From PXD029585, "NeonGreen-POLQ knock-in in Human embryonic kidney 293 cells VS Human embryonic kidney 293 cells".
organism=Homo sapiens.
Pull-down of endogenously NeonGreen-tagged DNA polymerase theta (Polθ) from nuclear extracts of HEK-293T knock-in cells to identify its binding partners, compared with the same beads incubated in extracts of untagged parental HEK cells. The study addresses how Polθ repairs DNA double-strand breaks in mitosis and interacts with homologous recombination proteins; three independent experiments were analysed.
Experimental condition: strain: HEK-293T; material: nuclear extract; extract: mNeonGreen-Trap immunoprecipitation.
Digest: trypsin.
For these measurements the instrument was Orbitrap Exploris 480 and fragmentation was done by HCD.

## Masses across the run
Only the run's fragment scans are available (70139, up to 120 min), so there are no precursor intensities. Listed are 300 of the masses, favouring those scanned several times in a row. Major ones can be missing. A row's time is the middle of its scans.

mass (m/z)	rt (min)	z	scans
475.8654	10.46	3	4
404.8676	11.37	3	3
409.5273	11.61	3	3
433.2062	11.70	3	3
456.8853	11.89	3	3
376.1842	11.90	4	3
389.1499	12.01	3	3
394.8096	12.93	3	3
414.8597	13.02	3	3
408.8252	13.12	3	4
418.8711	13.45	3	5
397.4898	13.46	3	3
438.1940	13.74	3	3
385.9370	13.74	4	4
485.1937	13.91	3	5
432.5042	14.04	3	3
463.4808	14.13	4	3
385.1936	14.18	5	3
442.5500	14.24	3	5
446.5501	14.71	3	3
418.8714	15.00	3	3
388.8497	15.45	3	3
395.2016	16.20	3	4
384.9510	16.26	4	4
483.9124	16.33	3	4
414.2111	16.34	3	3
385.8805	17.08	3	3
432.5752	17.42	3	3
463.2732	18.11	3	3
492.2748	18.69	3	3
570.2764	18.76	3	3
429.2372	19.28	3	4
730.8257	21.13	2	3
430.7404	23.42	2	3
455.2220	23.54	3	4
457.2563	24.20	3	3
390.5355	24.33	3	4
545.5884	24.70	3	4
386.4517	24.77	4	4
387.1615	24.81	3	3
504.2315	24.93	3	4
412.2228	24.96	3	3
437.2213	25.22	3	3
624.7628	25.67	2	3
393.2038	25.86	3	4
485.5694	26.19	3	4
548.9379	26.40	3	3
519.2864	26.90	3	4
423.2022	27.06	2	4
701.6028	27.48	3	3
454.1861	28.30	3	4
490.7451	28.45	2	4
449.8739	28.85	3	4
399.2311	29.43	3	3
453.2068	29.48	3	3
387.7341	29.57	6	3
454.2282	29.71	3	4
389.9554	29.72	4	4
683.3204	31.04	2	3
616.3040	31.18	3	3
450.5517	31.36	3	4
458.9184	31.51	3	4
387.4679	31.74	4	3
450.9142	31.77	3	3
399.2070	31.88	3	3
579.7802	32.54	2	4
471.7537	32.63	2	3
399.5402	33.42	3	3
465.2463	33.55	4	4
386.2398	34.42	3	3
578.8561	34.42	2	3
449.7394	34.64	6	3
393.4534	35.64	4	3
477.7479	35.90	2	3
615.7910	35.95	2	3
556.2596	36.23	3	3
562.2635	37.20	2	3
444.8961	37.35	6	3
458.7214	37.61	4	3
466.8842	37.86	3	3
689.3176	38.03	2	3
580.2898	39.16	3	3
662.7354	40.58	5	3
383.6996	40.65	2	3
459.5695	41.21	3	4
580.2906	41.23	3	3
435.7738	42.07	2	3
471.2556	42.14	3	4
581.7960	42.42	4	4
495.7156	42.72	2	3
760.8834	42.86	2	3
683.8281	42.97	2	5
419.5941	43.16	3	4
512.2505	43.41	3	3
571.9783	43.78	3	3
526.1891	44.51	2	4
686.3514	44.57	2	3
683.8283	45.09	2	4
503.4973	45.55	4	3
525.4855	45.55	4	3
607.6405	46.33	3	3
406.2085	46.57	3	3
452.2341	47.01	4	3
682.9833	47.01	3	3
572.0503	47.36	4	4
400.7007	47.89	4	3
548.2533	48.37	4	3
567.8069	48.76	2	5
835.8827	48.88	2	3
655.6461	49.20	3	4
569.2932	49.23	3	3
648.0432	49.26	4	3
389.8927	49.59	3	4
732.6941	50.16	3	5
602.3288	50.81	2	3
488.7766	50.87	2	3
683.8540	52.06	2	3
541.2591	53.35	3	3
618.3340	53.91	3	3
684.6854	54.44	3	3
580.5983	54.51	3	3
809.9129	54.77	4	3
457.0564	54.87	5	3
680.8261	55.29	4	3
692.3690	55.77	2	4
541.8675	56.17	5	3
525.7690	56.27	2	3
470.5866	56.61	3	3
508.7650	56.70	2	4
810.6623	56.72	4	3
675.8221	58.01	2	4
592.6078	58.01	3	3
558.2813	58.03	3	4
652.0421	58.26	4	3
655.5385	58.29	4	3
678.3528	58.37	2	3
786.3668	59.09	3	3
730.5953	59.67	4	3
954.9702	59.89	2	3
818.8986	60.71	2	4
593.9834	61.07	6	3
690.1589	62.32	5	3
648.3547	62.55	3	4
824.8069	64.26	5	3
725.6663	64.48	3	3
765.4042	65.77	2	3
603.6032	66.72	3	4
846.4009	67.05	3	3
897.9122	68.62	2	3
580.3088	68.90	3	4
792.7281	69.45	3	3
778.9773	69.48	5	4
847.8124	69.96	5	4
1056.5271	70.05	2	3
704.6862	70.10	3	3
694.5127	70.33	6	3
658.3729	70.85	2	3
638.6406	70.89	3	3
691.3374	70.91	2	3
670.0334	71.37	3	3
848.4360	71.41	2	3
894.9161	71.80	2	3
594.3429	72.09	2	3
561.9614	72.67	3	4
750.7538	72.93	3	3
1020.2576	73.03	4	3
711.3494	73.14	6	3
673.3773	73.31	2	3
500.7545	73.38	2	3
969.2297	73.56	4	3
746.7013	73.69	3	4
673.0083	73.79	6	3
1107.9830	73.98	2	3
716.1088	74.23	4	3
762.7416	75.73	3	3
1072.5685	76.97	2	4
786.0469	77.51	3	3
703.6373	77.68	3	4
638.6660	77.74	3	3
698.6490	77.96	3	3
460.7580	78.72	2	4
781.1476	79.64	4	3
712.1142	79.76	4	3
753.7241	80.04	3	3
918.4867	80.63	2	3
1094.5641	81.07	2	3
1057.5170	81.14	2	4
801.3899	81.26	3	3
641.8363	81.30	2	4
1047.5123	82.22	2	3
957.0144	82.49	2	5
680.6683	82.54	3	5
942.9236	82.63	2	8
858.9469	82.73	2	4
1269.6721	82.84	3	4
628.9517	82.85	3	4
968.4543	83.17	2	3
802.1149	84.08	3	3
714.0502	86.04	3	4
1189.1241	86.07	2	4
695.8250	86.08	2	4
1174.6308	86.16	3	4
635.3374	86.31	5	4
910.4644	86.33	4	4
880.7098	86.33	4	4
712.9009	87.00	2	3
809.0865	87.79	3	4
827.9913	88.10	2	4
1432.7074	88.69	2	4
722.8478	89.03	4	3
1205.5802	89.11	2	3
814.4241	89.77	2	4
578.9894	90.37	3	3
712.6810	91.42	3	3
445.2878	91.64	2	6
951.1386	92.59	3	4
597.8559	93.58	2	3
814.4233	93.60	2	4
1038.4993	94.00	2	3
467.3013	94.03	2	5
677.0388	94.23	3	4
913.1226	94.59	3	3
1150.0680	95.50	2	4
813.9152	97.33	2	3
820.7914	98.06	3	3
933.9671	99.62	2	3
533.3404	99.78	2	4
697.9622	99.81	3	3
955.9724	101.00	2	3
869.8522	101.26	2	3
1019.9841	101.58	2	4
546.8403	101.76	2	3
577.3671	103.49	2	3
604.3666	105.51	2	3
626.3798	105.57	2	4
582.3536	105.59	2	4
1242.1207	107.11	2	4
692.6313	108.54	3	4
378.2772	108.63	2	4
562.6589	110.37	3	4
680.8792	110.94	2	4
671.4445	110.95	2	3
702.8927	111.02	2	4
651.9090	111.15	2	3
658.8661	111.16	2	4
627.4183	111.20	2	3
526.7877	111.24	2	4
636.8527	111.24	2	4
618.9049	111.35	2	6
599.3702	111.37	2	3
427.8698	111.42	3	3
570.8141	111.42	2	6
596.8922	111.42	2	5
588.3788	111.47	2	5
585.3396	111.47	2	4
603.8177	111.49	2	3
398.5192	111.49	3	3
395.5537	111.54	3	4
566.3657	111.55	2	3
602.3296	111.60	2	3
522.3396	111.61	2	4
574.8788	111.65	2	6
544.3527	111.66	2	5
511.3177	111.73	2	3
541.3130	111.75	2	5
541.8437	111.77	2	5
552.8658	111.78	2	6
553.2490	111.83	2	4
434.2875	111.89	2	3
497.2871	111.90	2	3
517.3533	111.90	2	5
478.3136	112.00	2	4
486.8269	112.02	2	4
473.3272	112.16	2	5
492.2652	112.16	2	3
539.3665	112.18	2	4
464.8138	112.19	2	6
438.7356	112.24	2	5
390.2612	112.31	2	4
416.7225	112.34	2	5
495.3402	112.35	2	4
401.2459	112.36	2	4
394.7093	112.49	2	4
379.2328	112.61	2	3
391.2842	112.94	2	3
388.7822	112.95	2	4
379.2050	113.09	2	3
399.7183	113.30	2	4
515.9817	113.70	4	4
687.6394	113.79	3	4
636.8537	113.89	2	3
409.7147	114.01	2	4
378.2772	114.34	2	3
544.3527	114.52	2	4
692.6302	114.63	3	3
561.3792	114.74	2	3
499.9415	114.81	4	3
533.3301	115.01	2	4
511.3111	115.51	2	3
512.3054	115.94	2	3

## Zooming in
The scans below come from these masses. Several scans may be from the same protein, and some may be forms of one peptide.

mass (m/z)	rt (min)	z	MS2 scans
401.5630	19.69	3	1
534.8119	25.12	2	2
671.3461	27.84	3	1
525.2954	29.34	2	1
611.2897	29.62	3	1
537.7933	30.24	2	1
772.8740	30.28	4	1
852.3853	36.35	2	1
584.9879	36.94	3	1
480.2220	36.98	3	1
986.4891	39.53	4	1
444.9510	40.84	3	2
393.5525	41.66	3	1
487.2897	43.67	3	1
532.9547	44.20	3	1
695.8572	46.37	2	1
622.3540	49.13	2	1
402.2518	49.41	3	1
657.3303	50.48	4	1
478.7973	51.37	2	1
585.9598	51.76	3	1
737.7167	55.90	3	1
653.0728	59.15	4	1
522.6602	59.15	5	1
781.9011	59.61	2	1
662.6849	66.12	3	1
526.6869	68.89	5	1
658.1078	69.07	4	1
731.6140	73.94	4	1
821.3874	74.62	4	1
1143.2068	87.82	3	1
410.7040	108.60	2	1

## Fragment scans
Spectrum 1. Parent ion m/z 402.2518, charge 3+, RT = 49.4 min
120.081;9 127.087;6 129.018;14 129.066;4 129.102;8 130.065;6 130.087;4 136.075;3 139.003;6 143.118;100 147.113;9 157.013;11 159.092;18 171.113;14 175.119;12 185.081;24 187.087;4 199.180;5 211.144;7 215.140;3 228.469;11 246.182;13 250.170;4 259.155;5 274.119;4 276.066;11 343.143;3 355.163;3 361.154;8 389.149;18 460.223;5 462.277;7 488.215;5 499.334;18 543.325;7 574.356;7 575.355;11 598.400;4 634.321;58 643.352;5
Fragment annotation:
499.334	y4
175.119	y1
574.356	y10 2+
127.087	a2
598.400	y5
250.170	y4 2+
Peptide call: GPELPLVPVKR
Confidence in the match: 0.90
Lower-ranked matches: -
Protein: U5 small nuclear ribonucleoprotein 40 kDa protein (SNRNP40, Q96DI7)

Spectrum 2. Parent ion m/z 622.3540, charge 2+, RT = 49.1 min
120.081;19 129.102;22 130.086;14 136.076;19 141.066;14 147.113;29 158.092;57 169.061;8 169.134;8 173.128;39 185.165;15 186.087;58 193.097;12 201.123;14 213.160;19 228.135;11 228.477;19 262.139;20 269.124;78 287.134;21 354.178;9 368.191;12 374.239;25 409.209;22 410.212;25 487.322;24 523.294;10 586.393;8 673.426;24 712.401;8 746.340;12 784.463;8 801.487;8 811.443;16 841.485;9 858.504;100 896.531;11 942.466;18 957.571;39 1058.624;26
Fragment annotation:
858.504	y8
269.124	b3-H2O
186.087	b2
158.092	a2
957.571	y9
173.128	internal TV-CO
147.113	y1
1058.624	y10
374.239	y3
487.322	y4
673.426	y6
129.102	y1-H2O
287.134	b3
213.160	internal VL
185.165	internal VL-CO
130.086	y1-NH3
201.123	internal TV
368.191	b4-H2O
228.135	internal LN
841.485	y8-NH3
784.463	y7-NH3
169.061	b2-NH3
586.393	y5
801.487	y7
Peptide call: NATVGQSVLNIK
Confidence in the match: 0.99
Lower-ranked matches: -
Protein: Peroxisome biogenesis factor 2 (PEX2, P28328)

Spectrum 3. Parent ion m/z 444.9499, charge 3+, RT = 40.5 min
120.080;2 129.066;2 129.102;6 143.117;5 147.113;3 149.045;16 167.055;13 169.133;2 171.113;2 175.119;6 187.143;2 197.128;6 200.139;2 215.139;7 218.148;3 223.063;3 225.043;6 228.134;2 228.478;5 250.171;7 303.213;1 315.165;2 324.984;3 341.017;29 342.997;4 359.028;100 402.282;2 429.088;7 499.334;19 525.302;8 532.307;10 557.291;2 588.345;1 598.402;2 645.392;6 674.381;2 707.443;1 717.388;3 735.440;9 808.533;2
Relative to scan 1, this peptide measures about 128.09 Da heavier. Recurring here: that scan's y1, y4, y4 2+ and y5.
Fragment annotation:
499.334	y4
735.440	b7
525.302	b5
250.171	y4 2+
175.119	y1
402.282	y3
808.533	y7
598.402	y5
303.213	y2
707.443	a7
Peptide call: KGPELPLVPVKR
Confidence in the match: 0.99
Lower-ranked matches: -
Protein: U5 small nuclear ribonucleoprotein 40 kDa protein (SNRNP40, Q96DI7)

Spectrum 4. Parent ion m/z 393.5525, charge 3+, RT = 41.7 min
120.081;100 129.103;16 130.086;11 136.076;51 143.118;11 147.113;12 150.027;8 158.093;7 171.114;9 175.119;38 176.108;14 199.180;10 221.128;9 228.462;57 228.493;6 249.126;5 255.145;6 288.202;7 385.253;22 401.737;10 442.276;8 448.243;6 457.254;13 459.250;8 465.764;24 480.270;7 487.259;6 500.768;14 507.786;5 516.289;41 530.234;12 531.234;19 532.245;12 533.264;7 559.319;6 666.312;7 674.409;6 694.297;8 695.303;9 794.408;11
Fragment annotation:
120.081	Imm-F
516.289	y9 2+
175.119	y1
465.764	y8 2+
457.254	y8-NH3 2+
143.118	internal GL-CO
401.737	y7 2+
171.114	internal GL
221.128	a2
442.276	y4
158.093	y1-NH3
288.202	y2
249.126	b2
Peptide call: FTQGRFPGLR
Confidence in the match: 0.99
Lower-ranked matches: -
Protein: Ras-related protein Rab-39A (RAB39A, Q14964)

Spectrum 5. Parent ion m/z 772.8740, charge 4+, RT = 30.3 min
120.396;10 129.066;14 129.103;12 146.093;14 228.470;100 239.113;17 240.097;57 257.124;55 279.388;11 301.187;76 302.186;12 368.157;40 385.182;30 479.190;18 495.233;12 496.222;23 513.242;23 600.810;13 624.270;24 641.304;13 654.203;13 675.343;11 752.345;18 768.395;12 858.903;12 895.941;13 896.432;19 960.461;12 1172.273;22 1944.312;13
Fragment annotation:
301.187	y3
240.097	b2-NH3
257.124	b2
368.157	b3-NH3
385.182	b3
624.270	b5-NH3
513.242	b4
239.113	b2-H2O
895.941	y15-NH3 2+
641.304	b5
129.103	y1-H2O
495.233	b4-H2O
675.343	y6
Peptide call: QQQQQQQQQQQQQQQQQHVTSWPGK
Confidence in the match: 0.90
Lower-ranked matches: -
Protein: Vascular endothelial zinc finger 1 (VEZF1, Q14119)

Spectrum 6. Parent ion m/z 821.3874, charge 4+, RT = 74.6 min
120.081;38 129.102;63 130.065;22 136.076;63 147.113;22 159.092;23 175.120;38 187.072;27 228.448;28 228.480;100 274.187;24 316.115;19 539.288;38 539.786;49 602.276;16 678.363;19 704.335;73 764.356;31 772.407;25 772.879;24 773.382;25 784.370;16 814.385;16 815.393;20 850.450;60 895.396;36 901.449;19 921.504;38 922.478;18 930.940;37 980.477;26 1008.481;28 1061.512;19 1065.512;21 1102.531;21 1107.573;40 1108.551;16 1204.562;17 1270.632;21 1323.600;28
Fragment annotation:
136.076	Imm-Y
850.450	y7
1107.573	y9
175.120	y1
921.504	y8
930.940	y15 2+
895.396	b7
764.356	b6
1008.481	b8
1323.600	b11
187.072	internal GE
980.477	y16 2+
773.382	y12-NH3 2+ isotope
772.879	y12-NH3 2+
159.092	Imm-W
1270.632	y10
1065.512	b9
316.115	internal GEE
Peptide call: LRSYEDMIGEEVPSDQYYWAPLAQHER
Confidence in the match: 0.90
Lower-ranked matches: -
Protein: Catenin delta-1 (CTNND1, O60716)

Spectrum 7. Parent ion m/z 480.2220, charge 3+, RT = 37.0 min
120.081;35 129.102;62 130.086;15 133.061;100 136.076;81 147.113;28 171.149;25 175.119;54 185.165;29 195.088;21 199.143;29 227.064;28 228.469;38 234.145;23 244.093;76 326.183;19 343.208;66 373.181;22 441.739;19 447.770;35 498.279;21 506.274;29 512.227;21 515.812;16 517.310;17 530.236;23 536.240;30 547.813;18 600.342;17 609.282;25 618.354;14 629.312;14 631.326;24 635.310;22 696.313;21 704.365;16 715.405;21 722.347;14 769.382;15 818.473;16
Fragment annotation:
136.076	Imm-Y
343.208	y3
175.119	y1
120.081	Imm-F
506.274	y4
609.282	y5
530.236	b5
195.088	b2
696.313	y6
512.227	b5-H2O
326.183	y3-NH3
Peptide call: GHTSFVNSCYPAR
Confidence in the match: 0.99
Lower-ranked matches: -
Protein: U5 small nuclear ribonucleoprotein 40 kDa protein (SNRNP40, Q96DI7)

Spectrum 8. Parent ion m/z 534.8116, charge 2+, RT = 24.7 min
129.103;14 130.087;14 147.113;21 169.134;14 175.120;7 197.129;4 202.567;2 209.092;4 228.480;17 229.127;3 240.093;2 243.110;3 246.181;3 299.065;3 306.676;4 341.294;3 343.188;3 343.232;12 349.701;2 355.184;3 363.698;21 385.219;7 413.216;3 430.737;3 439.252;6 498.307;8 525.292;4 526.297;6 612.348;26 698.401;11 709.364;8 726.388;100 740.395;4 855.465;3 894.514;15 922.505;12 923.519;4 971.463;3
Fragment annotation:
726.388	b6
612.348	b5
363.698	b6 2+
147.113	y1
894.514	a8
130.087	y1-NH3
129.103	y1-H2O
169.134	internal PV-CO
922.505	b8
343.232	y3
498.307	b4
709.364	b6-NH3
385.219	b3
526.297	precursor-NH3 2+
306.676	b5 2+
197.129	internal PV
355.184	b6-NH3 2+
246.181	y2
Peptide call: REVLNNPVK
Confidence in the match: 0.99
Lower-ranked matches: -
Protein: Pre-mRNA-splicing factor CWC25 homolog (CWC25, Q9NXE8)

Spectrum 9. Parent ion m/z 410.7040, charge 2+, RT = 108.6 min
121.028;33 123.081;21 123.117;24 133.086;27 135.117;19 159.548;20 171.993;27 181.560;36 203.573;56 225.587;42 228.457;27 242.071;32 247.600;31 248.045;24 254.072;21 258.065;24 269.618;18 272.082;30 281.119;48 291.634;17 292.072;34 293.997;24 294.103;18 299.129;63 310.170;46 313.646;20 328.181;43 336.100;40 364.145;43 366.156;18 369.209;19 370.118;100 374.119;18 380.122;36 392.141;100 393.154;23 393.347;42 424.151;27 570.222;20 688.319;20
Fragment annotation: -
Peptide call: not identified

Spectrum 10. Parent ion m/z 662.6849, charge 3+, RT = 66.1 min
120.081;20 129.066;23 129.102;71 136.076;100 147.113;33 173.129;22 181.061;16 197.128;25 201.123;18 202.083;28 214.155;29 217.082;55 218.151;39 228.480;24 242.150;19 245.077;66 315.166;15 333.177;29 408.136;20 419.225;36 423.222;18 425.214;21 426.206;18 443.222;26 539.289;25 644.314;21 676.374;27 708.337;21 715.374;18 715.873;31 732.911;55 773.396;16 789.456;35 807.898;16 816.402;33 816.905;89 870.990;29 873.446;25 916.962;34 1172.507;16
Fragment annotation:
136.076	Imm-Y
129.102	y1-H2O
245.077	b2
732.911	y12 2+
217.082	a2
789.456	y13 2+
147.113	y1
870.990	y14 2+
676.374	y11 2+
120.081	Imm-F
408.136	b3
423.222	y3
773.396	b13-NH3 2+
Peptide call: DEYLLGRPIDKYVFEK at M+1
Confidence in the match: 0.90
Lower-ranked matches: -
Protein: Pre-mRNA-splicing factor CWC25 homolog (CWC25, Q9NXE8)

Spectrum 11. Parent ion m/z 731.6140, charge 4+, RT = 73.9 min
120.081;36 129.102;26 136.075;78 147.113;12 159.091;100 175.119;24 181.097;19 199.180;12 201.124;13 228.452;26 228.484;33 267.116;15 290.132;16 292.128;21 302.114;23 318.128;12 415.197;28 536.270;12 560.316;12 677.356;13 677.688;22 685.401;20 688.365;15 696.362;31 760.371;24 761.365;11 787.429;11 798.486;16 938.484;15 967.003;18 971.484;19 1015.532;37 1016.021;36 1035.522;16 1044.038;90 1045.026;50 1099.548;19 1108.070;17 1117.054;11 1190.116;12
Fragment annotation:
159.091	Imm-W
1044.038	y19 2+
136.075	Imm-Y
1015.532	y18 2+
696.362	y19 3+
415.197	b3
129.102	y1-H2O
302.114	internal DW
677.688	y18 3+ isotope
292.128	internal YQ
685.401	y6
1099.548	y20-NH3 2+
967.003	y17 2+
1108.070	y20 2+
1035.522	y19-NH3 2+
798.486	y7
290.132	internal WM-CO
938.484	y16 2+
677.356	y18 3+
201.124	a2
318.128	internal WM
147.113	y1
Peptide call: LDWMYQGPGGMVNRDEYLLGRPIDK
Confidence in the match: 0.90
Lower-ranked matches: -
Protein: Pre-mRNA-splicing factor CWC25 homolog (CWC25, Q9NXE8)

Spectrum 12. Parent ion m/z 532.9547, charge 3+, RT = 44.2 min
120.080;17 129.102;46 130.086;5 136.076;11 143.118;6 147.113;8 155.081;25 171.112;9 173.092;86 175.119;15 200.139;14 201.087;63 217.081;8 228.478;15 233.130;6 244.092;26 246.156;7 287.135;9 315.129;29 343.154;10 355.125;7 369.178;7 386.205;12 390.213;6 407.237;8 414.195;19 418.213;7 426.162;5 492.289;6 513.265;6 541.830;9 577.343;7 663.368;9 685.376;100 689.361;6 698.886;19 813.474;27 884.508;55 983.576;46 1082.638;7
Fragment annotation:
685.376	y6
173.092	a2
201.087	b2
884.508	y8
983.576	y9
315.129	internal AGDA
813.474	y7
244.092	internal AGD
155.081	internal PG
698.886	y14 2+
175.119	y1
200.139	internal AK
663.368	y13 2+
171.112	internal AV
541.830	y10 2+
407.237	y7 2+
246.156	y2
577.343	y11 2+
1082.638	y10
492.289	y9 2+
143.118	internal AV-CO
426.162	b5-H2O
Peptide call: AEAGDAVVAKPGVWAR
Confidence in the match: 0.99
Lower-ranked matches: -
Protein: Mitochondrial import inner membrane translocase subunit Tim29 (TIMM29, Q9BSF4)

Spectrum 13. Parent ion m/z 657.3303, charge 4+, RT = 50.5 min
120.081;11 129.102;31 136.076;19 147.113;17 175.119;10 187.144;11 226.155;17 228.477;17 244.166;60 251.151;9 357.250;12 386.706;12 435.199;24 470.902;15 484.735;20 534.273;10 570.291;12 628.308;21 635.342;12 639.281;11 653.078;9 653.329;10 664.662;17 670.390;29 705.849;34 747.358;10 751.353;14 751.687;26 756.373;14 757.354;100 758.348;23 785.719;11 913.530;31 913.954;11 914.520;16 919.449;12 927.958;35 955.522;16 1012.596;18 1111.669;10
Fragment annotation:
757.354	b18 3+
244.166	y2
927.958	b15 2+
705.849	b11 2+
129.102	y1-H2O
758.348	b6-NH3
628.308	b5
136.076	Imm-Y
147.113	y1
664.662	b16 3+
226.155	y2-H2O
470.902	b11 3+
756.373	b12 2+
357.250	y3
919.449	b15-NH3 2+
635.342	y5
386.706	y6 2+
120.081	Imm-F
653.329	precursor-NH3 4+ isotope
653.078	precursor-NH3 4+
251.151	internal HL
Peptide call: QRVEDFNRHLDTLTEHYDIPK
Confidence in the match: 0.90
Lower-ranked matches: -
Protein: Protein FAM32A (FAM32A, Q9Y421)

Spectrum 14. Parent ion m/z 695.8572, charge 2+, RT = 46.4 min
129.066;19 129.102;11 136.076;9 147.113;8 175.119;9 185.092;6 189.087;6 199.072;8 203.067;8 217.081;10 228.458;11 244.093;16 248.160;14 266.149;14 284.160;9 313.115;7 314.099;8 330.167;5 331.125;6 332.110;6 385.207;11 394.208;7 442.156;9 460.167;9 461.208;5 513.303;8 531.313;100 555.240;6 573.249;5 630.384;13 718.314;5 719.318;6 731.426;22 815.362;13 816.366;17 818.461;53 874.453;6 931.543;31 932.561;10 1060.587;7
Fragment annotation:
531.313	y5
818.461	y8
931.543	y9
731.426	y7
129.066	b2
244.093	b3
248.160	y2
266.149	internal VPS-H2O
630.384	y6
129.102	y1-H2O
385.207	internal STVP
217.081	internal SE
284.160	internal VPS
442.156	b5-H2O
460.167	b5
314.099	internal DSE-H2O
203.067	internal DS
147.113	y1
199.072	internal SE-H2O
513.303	y5-H2O
313.115	b4-H2O
1060.587	y10
331.125	b4
189.087	internal ST
332.110	internal DSE
555.240	b6-H2O
185.092	internal PS
330.167	internal SEL
573.249	b6
Peptide call: GADSELSTVPSVTK
Confidence in the match: 0.99
Lower-ranked matches: -
Protein: 28S rRNA (cytosine(4447)-C(5))-methyltransferase (NOP2, P46087)

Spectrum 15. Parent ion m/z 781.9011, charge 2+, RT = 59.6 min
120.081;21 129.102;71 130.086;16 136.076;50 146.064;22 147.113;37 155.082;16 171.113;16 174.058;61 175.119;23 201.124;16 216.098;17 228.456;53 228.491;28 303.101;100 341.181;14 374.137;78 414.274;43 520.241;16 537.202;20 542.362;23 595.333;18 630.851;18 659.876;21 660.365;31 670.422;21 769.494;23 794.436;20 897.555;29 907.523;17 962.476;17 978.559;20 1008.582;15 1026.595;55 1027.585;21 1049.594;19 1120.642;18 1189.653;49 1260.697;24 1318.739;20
Fragment annotation:
303.101	b2
374.137	b3
129.102	y1-H2O
174.058	b1
1026.595	y9
136.076	Imm-Y
1189.653	y10
414.274	y4
147.113	y1
897.555	y8
1260.697	y11
542.362	y5
769.494	y7
146.064	a1
670.422	y6
537.202	b4
595.333	y10 2+
630.851	y11 2+
155.082	internal GP
130.086	y1-NH3
520.241	internal YEQV
1008.582	y9-H2O
Peptide call: [+42.0106]-MEAYEQVQKGPLK
Confidence in the match: 0.99
Lower-ranked matches: -
Protein: Protein FAM32A (FAM32A, Q9Y421)

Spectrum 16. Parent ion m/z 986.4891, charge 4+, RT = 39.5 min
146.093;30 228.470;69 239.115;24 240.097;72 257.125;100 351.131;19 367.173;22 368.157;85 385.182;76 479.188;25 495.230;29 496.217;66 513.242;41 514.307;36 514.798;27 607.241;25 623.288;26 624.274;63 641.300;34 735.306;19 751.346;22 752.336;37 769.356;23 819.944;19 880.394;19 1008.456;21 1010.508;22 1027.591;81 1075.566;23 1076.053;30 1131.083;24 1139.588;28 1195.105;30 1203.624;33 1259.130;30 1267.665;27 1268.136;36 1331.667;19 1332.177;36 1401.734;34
Against scan 5, the neutral mass is about 854.46 Da heavier. Shared peaks include scan 5's b2, b3, b4 and b5.
Fragment annotation:
257.125	b2
368.157	b3-NH3
1027.591	y9
385.182	b3
240.097	b2-NH3
496.217	b4-NH3
624.274	b5-NH3
513.242	b4
752.336	b6-NH3
1332.177	y22 2+ isotope
514.307	y9 2+
1401.734	y12
641.300	b5
1203.624	y20 2+
1259.130	y21-NH3 2+
1195.105	y20-NH3 2+
495.230	b4-H2O
1139.588	y19 2+
1267.665	y21 2+
623.288	b5-H2O
239.115	b2-H2O
1131.083	y19-NH3 2+
769.356	b6
1075.566	y18 2+
751.346	b6-H2O
367.173	b3-H2O
1008.456	b8-NH3
880.394	b7-NH3
1331.667	y22 2+
Peptide call: QQQQQQQQQQQQQQQQQQHVTSWPGKQVETLR
Confidence in the match: 0.90
Lower-ranked matches: -
Protein: Vascular endothelial zinc finger 1 (VEZF1, Q14119)

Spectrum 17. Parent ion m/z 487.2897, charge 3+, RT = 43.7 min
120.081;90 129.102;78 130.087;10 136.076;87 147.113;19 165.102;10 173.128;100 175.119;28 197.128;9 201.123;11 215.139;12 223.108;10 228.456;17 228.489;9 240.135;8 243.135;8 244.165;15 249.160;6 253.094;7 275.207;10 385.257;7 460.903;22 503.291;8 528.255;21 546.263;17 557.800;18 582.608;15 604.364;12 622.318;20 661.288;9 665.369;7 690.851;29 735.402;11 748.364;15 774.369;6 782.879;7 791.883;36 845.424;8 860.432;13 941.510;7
Fragment annotation:
129.102	y1-H2O
147.113	y1
604.364	y5
735.402	y6
275.207	y2
130.087	y1-NH3
665.369	y11-NH3 2+
Peptide call: IKELLQMSLEKK
Confidence in the match: 0.90
Lower-ranked matches: -
Protein: Pre-mRNA-splicing factor CWC25 homolog (CWC25, Q9NXE8)

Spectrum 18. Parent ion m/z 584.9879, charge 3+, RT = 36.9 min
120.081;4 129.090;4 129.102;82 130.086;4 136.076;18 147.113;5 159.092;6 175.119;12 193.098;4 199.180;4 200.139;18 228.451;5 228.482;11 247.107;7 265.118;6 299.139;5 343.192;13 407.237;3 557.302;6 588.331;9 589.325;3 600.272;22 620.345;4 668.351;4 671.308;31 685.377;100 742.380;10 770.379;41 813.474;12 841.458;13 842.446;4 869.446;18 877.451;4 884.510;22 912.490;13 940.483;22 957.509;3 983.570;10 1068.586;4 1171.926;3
Against scan 12, this peptide measures about 156.10 Da heavier. The peaks in common include scan 12's y1, y6, y7, y7 2+, y8 and y9.
Fragment annotation:
685.377	y6
770.379	b8
671.308	b7
600.272	b6
884.510	y8
940.483	b10
869.446	b9
200.139	internal AK
912.490	a10
343.192	y6 2+
175.119	y1
813.474	y7
742.380	a8
983.570	y9
588.331	y5
159.092	Imm-W
668.351	y6-NH3
1068.586	b11
407.237	y7 2+
Peptide call: RAEAGDAVVAKPGVWAR
Confidence in the match: 0.99
Lower-ranked matches: -
Protein: Mitochondrial import inner membrane translocase subunit Tim29 (TIMM29, Q9BSF4)

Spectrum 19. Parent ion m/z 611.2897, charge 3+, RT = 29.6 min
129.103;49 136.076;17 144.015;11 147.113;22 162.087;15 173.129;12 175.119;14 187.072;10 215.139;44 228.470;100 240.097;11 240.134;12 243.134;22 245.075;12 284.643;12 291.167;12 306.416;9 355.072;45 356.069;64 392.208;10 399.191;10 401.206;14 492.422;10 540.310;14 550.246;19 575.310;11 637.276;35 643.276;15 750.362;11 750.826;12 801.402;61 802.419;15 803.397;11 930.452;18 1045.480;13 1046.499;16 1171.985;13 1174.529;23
Fragment annotation:
801.402	y7
129.103	y1-H2O
215.139	a2
1174.529	y10
147.113	y1
243.134	b2
930.452	y8
643.276	y11-NH3 2+
401.206	y7 2+
1045.480	y9
575.310	y5
399.191	b4-H2O
392.208	y7-H2O 2+
Peptide call: IESSLQEDEPENDAKK
Confidence in the match: 0.90
Lower-ranked matches: -
Protein: Complex I assembly factor TIMMDC1, mitochondrial (TIMMDC1, Q9NPL8)

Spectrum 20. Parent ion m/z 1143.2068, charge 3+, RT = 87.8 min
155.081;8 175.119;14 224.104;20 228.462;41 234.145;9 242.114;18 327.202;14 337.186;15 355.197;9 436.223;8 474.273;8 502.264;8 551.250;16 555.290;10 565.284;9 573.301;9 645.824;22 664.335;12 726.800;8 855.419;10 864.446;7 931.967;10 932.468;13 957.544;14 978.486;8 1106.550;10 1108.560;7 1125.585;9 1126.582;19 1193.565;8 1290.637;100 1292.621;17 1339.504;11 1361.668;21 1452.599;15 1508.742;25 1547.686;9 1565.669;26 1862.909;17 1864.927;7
Fragment annotation:
1290.637	y13
1565.669	b15
1508.742	y15
645.824	y13 2+
1361.668	y14
224.104	internal PGS-H2O
242.114	internal PGS
1862.909	y19
551.250	y5
1452.599	b14
932.468	y19 2+ isotope
664.335	y6
1339.504	b13
931.967	y19 2+
1106.550	y11
573.301	internal PGSIFA
234.145	y2
1547.686	b15-H2O
355.197	internal LPGS
502.264	internal PGSIF
1193.565	y12
726.800	b14 2+
978.486	y9
436.223	y4
155.081	internal PG
864.446	y8
Peptide call: MEEKEAGCSSETGLLPGSIFAPSGANSLLDMASK
Confidence in the match: 0.90
Lower-ranked matches: -
Protein: Pre-mRNA-splicing factor CWC25 homolog (CWC25, Q9NXE8)

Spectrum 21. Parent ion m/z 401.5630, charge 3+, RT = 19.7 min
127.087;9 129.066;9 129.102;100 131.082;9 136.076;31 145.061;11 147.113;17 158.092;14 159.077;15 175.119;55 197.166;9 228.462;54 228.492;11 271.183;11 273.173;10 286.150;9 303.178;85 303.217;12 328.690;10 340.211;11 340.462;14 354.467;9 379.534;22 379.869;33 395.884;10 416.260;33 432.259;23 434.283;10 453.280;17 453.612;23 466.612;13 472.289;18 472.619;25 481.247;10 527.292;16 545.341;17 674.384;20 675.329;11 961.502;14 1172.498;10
Fragment annotation:
129.102	y1-H2O
432.259	y3
674.384	y5
147.113	y1
545.341	y4
961.502	y8
303.217	y2
328.690	y5-H2O 2+
481.247	y8 2+
273.173	y4 2+
395.884	precursor-NH3 3+
Peptide call: KLSAEELERK
Confidence in the match: 0.99
Lower-ranked matches: -
Protein: Pre-mRNA-splicing factor CWC25 homolog (CWC25, Q9NXE8)

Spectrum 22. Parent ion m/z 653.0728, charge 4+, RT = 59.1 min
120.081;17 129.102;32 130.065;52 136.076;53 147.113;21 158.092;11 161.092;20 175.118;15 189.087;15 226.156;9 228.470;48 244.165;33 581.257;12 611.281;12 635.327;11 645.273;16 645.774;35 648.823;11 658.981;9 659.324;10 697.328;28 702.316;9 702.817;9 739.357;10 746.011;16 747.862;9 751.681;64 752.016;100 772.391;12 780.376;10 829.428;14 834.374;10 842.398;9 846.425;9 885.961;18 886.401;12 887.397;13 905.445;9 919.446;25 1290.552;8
Relative to scan 13, the neutral mass is about 17.03 Da lighter. The peaks in common include scan 13's y1 and y2. Shifted by that mass, divided by the ion's charge: that scan's b5 to 611.281, b11 2+ to 697.328, b12 2+ to 747.862, b15 2+ to 919.446, b16 3+ to 658.981.
Fragment annotation:
752.016	b18 3+ isotope
751.681	b18 3+
136.076	Imm-Y
244.165	y2
129.102	y1-H2O
697.328	b11 2+
919.446	b15 2+
147.113	y1
120.081	Imm-F
611.281	b5
772.391	y6
648.823	precursor-NH3 4+
739.357	b12-NH3 2+
226.156	y2-H2O
747.862	b12 2+
658.981	b16 3+
846.425	b14-NH3 2+
Peptide call: [-17.0265]-QRVEDFNRHLDTLTEHYDIPK
Confidence in the match: 0.90
Lower-ranked matches: -
Protein: Protein FAM32A (FAM32A, Q9Y421)

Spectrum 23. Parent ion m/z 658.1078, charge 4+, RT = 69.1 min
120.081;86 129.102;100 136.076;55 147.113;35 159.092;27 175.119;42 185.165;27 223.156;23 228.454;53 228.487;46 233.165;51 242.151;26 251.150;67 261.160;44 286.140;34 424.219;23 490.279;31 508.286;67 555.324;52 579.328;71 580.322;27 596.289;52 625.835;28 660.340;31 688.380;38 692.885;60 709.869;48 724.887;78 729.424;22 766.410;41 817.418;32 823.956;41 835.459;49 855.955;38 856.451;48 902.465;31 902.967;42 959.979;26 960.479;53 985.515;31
Fragment annotation:
120.081	Imm-F
596.289	y10 2+
709.869	y12 2+
175.119	y1
766.410	y13 2+
688.380	b6
985.515	b9
660.340	y11 2+
Peptide call: VVRDAFPEAIIVKPSDIFGREDR
Confidence in the match: 0.90
Lower-ranked matches: -
Protein: NADH dehydrogenase [ubiquinone] 1 alpha subcomplex subunit 9, mitochondrial (NDUFA9, Q16795)

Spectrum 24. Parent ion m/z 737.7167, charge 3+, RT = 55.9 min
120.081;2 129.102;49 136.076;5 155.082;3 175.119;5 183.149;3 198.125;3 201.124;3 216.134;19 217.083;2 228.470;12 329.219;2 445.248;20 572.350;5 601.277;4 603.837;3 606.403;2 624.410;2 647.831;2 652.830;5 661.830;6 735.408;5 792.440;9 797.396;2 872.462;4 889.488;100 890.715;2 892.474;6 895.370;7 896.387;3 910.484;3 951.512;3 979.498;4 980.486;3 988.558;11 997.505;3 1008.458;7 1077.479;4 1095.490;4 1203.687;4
Fragment annotation:
889.488	y8
445.248	y8 2+
216.134	internal SK
988.558	y9
792.440	y7
895.370	b8
1008.458	b9
661.830	b12 2+
136.076	Imm-Y
175.119	y1
652.830	b12-H2O 2+
735.408	y6
572.350	y5
601.277	b6-H3PO4
1095.490	b10
1077.479	b10-H2O
872.462	y8-NH3
1203.687	y11
155.082	internal PG
910.484	b9-H3PO4
198.125	internal SK-H2O
997.505	b10-H3PO4
201.124	internal LS
797.396	b8-H3PO4
329.219	internal LSK
624.410	internal PVLSKV
Peptide call: KMANSS[+79.9663]PVLSKVPGYGLQVR
Confidence in the match: 0.75
Lower-ranked matches: KMANS[+79.9663]SPVLSKVPGYGLQVR, 0.25
Protein: Pre-mRNA-splicing factor CWC25 homolog (CWC25, Q9NXE8)

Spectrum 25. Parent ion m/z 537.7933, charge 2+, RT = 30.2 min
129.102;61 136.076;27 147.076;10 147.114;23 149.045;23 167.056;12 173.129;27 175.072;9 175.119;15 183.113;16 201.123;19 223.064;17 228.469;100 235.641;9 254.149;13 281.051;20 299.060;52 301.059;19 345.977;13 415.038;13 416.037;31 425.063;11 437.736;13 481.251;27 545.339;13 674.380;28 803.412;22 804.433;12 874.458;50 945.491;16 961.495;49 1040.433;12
Relative to scan 21, this peptide measures about 128.10 Da lighter. The peaks in common include that scan's y1, y4, y5, y8 and y8 2+.
Fragment annotation:
129.102	y1-H2O
874.458	y7
961.495	y8
674.380	y5
173.129	a2
481.251	y8 2+
147.114	y1
803.412	y6
201.123	b2
183.113	b2-H2O
545.339	y4
254.149	b3-H2O
437.736	y7 2+
Peptide call: LSAEELERK
Confidence in the match: 0.99
Lower-ranked matches: -
Protein: Pre-mRNA-splicing factor CWC25 homolog (CWC25, Q9NXE8)

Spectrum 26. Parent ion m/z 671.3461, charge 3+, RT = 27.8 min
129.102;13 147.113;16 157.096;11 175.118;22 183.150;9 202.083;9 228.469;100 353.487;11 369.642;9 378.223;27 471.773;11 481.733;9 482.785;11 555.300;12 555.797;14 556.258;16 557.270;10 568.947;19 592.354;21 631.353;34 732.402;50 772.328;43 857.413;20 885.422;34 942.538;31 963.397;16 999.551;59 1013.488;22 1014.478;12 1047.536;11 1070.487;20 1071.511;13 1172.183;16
Fragment annotation:
999.551	y9
732.402	y6
772.328	b7
631.353	y5
885.422	b8
942.538	y8
175.118	y1
1013.488	b9
1070.487	b10
555.797	y10-NH3 2+
555.300	y10-H2O 2+
471.773	y8 2+
202.083	b2
Peptide call: NSDRNQGLQGPLTAEQKR
Confidence in the match: 0.90
Lower-ranked matches: -
Protein: Pre-mRNA-splicing factor CWC25 homolog (CWC25, Q9NXE8)

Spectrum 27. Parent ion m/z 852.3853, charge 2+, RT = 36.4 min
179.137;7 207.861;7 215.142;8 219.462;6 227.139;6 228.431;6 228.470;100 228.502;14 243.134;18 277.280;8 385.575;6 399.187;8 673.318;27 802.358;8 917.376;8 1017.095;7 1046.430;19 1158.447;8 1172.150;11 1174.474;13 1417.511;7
Relative to scan 19, the neutral mass is about 128.09 Da lighter. Shared peaks include scan 19's b2. Moved by the same mass: scan 19's y7 to 673.318 (y6 here), y8 to 802.358 (y7 here), y9 to 917.376 (y8 here), y10 to 1046.430 (y9 here).
Fragment annotation:
673.318	y6
1046.430	y9
243.134	b2
1174.474	y10
399.187	b4-H2O
802.358	y7
215.142	a2
917.376	y8
Peptide call: IESSLQEDEPENDAK
Confidence in the match: 0.90
Lower-ranked matches: -
Protein: Complex I assembly factor TIMMDC1, mitochondrial (TIMMDC1, Q9NPL8)

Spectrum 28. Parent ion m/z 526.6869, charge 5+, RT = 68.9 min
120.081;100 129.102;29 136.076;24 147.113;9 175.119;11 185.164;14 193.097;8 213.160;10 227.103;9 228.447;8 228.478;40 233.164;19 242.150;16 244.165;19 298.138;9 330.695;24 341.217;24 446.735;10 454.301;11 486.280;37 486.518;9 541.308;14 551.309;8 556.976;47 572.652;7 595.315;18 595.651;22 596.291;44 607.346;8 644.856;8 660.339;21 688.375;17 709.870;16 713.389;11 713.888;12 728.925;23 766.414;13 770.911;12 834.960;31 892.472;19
Same neutral mass as scan 23, in a different charge state and at about the same time. Shared peaks include that scan's b6, y1, y10 2+, y11 2+, y12 2+ and y13 2+.
Fragment annotation:
120.081	Imm-F
596.291	y10 2+
660.339	y11 2+
688.375	b6
709.870	y12 2+
541.308	b5
766.414	y13 2+
175.119	y1
446.735	y7 2+
298.138	internal PEA
572.652	y15 3+
Peptide call: VVRDAFPEAIIVKPSDIFGREDR
Confidence in the match: 0.90
Lower-ranked matches: -
Protein: NADH dehydrogenase [ubiquinone] 1 alpha subcomplex subunit 9, mitochondrial (NDUFA9, Q16795)

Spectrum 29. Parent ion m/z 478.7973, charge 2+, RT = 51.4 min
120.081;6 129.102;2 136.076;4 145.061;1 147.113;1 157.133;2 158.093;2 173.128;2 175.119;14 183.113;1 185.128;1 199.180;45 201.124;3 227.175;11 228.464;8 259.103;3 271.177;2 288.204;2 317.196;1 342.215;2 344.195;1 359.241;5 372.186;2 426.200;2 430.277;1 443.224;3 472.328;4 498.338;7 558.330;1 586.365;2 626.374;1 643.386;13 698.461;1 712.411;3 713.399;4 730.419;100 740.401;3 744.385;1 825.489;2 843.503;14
Fragment annotation:
730.419	y7
199.180	a2
843.503	y8
175.119	y1
643.386	y6
227.175	b2
359.241	y3
472.328	y4
713.399	y7-NH3
259.103	internal SGN
712.411	y7-H2O
201.124	internal LS
271.177	y2-NH3
288.204	y2
586.365	y5
173.128	internal LS-CO
342.215	y3-NH3
158.093	y1-NH3
825.489	y8-H2O
372.186	internal LSGN
157.133	internal LA-CO
185.128	internal LA
183.113	internal LS-H2O
145.061	internal SG
Peptide call: LLSGNLALR
Confidence in the match: 0.99
Lower-ranked matches: -
Protein: Transmembrane protein 177 (TMEM177, Q53S58)

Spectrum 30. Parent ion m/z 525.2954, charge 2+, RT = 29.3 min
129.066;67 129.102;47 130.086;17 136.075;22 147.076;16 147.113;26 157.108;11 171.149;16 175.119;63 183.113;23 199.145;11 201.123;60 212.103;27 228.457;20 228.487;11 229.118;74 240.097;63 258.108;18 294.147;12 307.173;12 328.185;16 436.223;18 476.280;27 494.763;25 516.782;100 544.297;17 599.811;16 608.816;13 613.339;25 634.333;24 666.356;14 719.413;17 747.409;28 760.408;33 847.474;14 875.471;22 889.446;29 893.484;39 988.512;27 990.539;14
Fragment annotation:
516.782	precursor-NH3 2+
175.119	y1
893.484	y7
747.409	b6
634.333	b5
875.471	b7
136.075	Imm-Y
847.474	a7
666.356	y5
157.108	y1-H2O
Peptide call: RNIYSLQR
Confidence in the match: 0.99
Lower-ranked matches: -
Protein: Pre-mRNA-splicing factor CWC25 homolog (CWC25, Q9NXE8)
Further peaks fit a co-eluting peptide: EQVEVVEFHSNKK (3+), giving y1 147.113, b2 258.108, y4 476.280, y5 613.339, y6 760.408, y7 889.446

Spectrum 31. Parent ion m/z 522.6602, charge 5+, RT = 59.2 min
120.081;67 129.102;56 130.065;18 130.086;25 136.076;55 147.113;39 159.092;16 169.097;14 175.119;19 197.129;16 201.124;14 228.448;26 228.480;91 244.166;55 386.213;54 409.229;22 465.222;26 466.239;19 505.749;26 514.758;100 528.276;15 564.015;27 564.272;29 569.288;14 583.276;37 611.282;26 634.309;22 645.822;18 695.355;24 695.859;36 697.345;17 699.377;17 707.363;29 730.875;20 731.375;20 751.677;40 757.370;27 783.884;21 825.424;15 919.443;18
Same neutral mass as scan 22, at another charge and at about the same time. Shared peaks include scan 22's b5, b15 2+, b18 3+, y1 and y2.
Fragment annotation:
514.758	b8 2+
120.081	Imm-F
129.102	y1-H2O
244.166	y2
136.076	Imm-Y
751.677	b18 3+
147.113	y1
583.276	b9 2+
505.749	b8-H2O 2+
465.222	b11 3+
611.282	b5
130.086	y1-NH3
919.443	b15 2+
697.345	b11 2+
Peptide call: [-17.0265]-QRVEDFNRHLDTLTEHYDIPK
Confidence in the match: 0.90
Lower-ranked matches: -
Protein: Protein FAM32A (FAM32A, Q9Y421)

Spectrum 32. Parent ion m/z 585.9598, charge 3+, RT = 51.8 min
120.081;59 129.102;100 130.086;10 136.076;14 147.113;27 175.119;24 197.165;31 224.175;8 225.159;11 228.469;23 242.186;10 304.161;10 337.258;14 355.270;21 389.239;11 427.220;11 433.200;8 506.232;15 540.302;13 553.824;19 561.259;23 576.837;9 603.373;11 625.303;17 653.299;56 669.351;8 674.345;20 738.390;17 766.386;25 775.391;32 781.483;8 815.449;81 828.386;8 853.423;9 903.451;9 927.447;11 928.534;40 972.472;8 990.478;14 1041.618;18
Fragment annotation:
120.081	Imm-F
653.299	b5
775.391	y6
766.386	b6
175.119	y1
561.259	y4
674.345	y5
738.390	a6
625.303	a5
506.232	b4
990.478	y8
136.076	Imm-Y
427.220	b7 2+
304.161	y2
903.451	y7
853.423	b7
433.200	y3
972.472	y8-H2O
Peptide call: REYGFISQTLQEER
Confidence in the match: 0.99
Lower-ranked matches: -
Protein: Transmembrane and coiled-coil domain protein 3 (TMCC3, Q9ULS5)
Further peaks fit a co-eluting peptide: KLLPDTILEK (2+), giving y1 147.113, b2 242.186, b3 355.270, y3 389.239, y5 603.373, b7 781.483, y7 815.449, y8 928.534, y9 1041.618

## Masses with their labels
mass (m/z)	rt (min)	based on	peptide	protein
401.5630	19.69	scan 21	KLSAEELERK	CWC25
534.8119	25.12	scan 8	REVLNNPVK	CWC25
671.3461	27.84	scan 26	NSDRNQGLQGPLTAEQKR	CWC25
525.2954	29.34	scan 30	RNIYSLQR	CWC25
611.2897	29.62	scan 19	IESSLQEDEPENDAKK	TIMMDC1
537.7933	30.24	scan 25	LSAEELERK	CWC25
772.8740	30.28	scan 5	QQQQQQQQQQQQQQQQQHVTSWPGK	VEZF1
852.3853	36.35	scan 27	IESSLQEDEPENDAK	TIMMDC1
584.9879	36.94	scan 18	RAEAGDAVVAKPGVWAR	TIMM29
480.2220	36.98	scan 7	GHTSFVNSCYPAR	SNRNP40
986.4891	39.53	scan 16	QQQQQQQQQQQQQQQQQQHVTSWPGKQVETLR	VEZF1
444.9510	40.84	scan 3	KGPELPLVPVKR	SNRNP40
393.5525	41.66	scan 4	FTQGRFPGLR	RAB39A
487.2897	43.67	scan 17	IKELLQMSLEKK	CWC25
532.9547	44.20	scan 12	AEAGDAVVAKPGVWAR	TIMM29
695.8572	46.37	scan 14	GADSELSTVPSVTK	NOP2
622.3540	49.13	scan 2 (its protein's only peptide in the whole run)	NATVGQSVLNIK	PEX2 (rests on one peptide)
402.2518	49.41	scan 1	GPELPLVPVKR	SNRNP40
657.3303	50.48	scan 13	QRVEDFNRHLDTLTEHYDIPK	FAM32A
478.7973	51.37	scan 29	LLSGNLALR	TMEM177
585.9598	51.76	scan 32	REYGFISQTLQEER	TMCC3
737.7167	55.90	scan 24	KMANSS[+79.9663]PVLSKVPGYGLQVR (site uncertain)	CWC25
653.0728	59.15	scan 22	[-17.0265]-QRVEDFNRHLDTLTEHYDIPK	FAM32A
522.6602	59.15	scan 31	[-17.0265]-QRVEDFNRHLDTLTEHYDIPK	FAM32A
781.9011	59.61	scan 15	[+42.0106]-MEAYEQVQKGPLK	FAM32A
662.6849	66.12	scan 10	DEYLLGRPIDKYVFEK at M+1	CWC25
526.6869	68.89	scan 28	VVRDAFPEAIIVKPSDIFGREDR	NDUFA9
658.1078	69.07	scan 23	VVRDAFPEAIIVKPSDIFGREDR	NDUFA9
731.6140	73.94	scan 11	LDWMYQGPGGMVNRDEYLLGRPIDK	CWC25
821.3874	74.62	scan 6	LRSYEDMIGEEVPSDQYYWAPLAQHER	CTNND1
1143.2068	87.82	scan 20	MEEKEAGCSSETGLLPGSIFAPSGANSLLDMASK	CWC25
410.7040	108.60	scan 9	unlabelled	-

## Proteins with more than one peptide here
- Scans 1, 3 and 7: 3 peptides of U5 small nuclear ribonucleoprotein 40 kDa protein (SNRNP40, Q96DI7). These scans cover residues 8-19 and 149-161 of its 357 residues.
- Scans 5 and 16: 2 peptides of Vascular endothelial zinc finger 1 (VEZF1, Q14119). These scans cover residues 337-368 of its 521 residues.
- Scans 8, 10, 11, 17, 20, 21, 24, 25, 26 and 30: 10 peptides of Pre-mRNA-splicing factor CWC25 homolog (CWC25, Q9NXE8). These scans cover residues 70-133, 151-159, 163-174, 213-250, 335-344 and 406-413 of its 425 residues.
- Scans 12 and 18: 2 peptides of Mitochondrial import inner membrane translocase subunit Tim29 (TIMM29, Q9BSF4). These scans cover residues 14-30 of its 260 residues.
- Scans 13, 15, 22 and 31: 2 peptides of Protein FAM32A (FAM32A, Q9Y421). These scans cover residues 1-13 and 87-107 of its 112 residues.
- Scans 19 and 27: 2 peptides of Complex I assembly factor TIMMDC1, mitochondrial (TIMMDC1, Q9NPL8). These scans cover residues 250-265 of its 285 residues.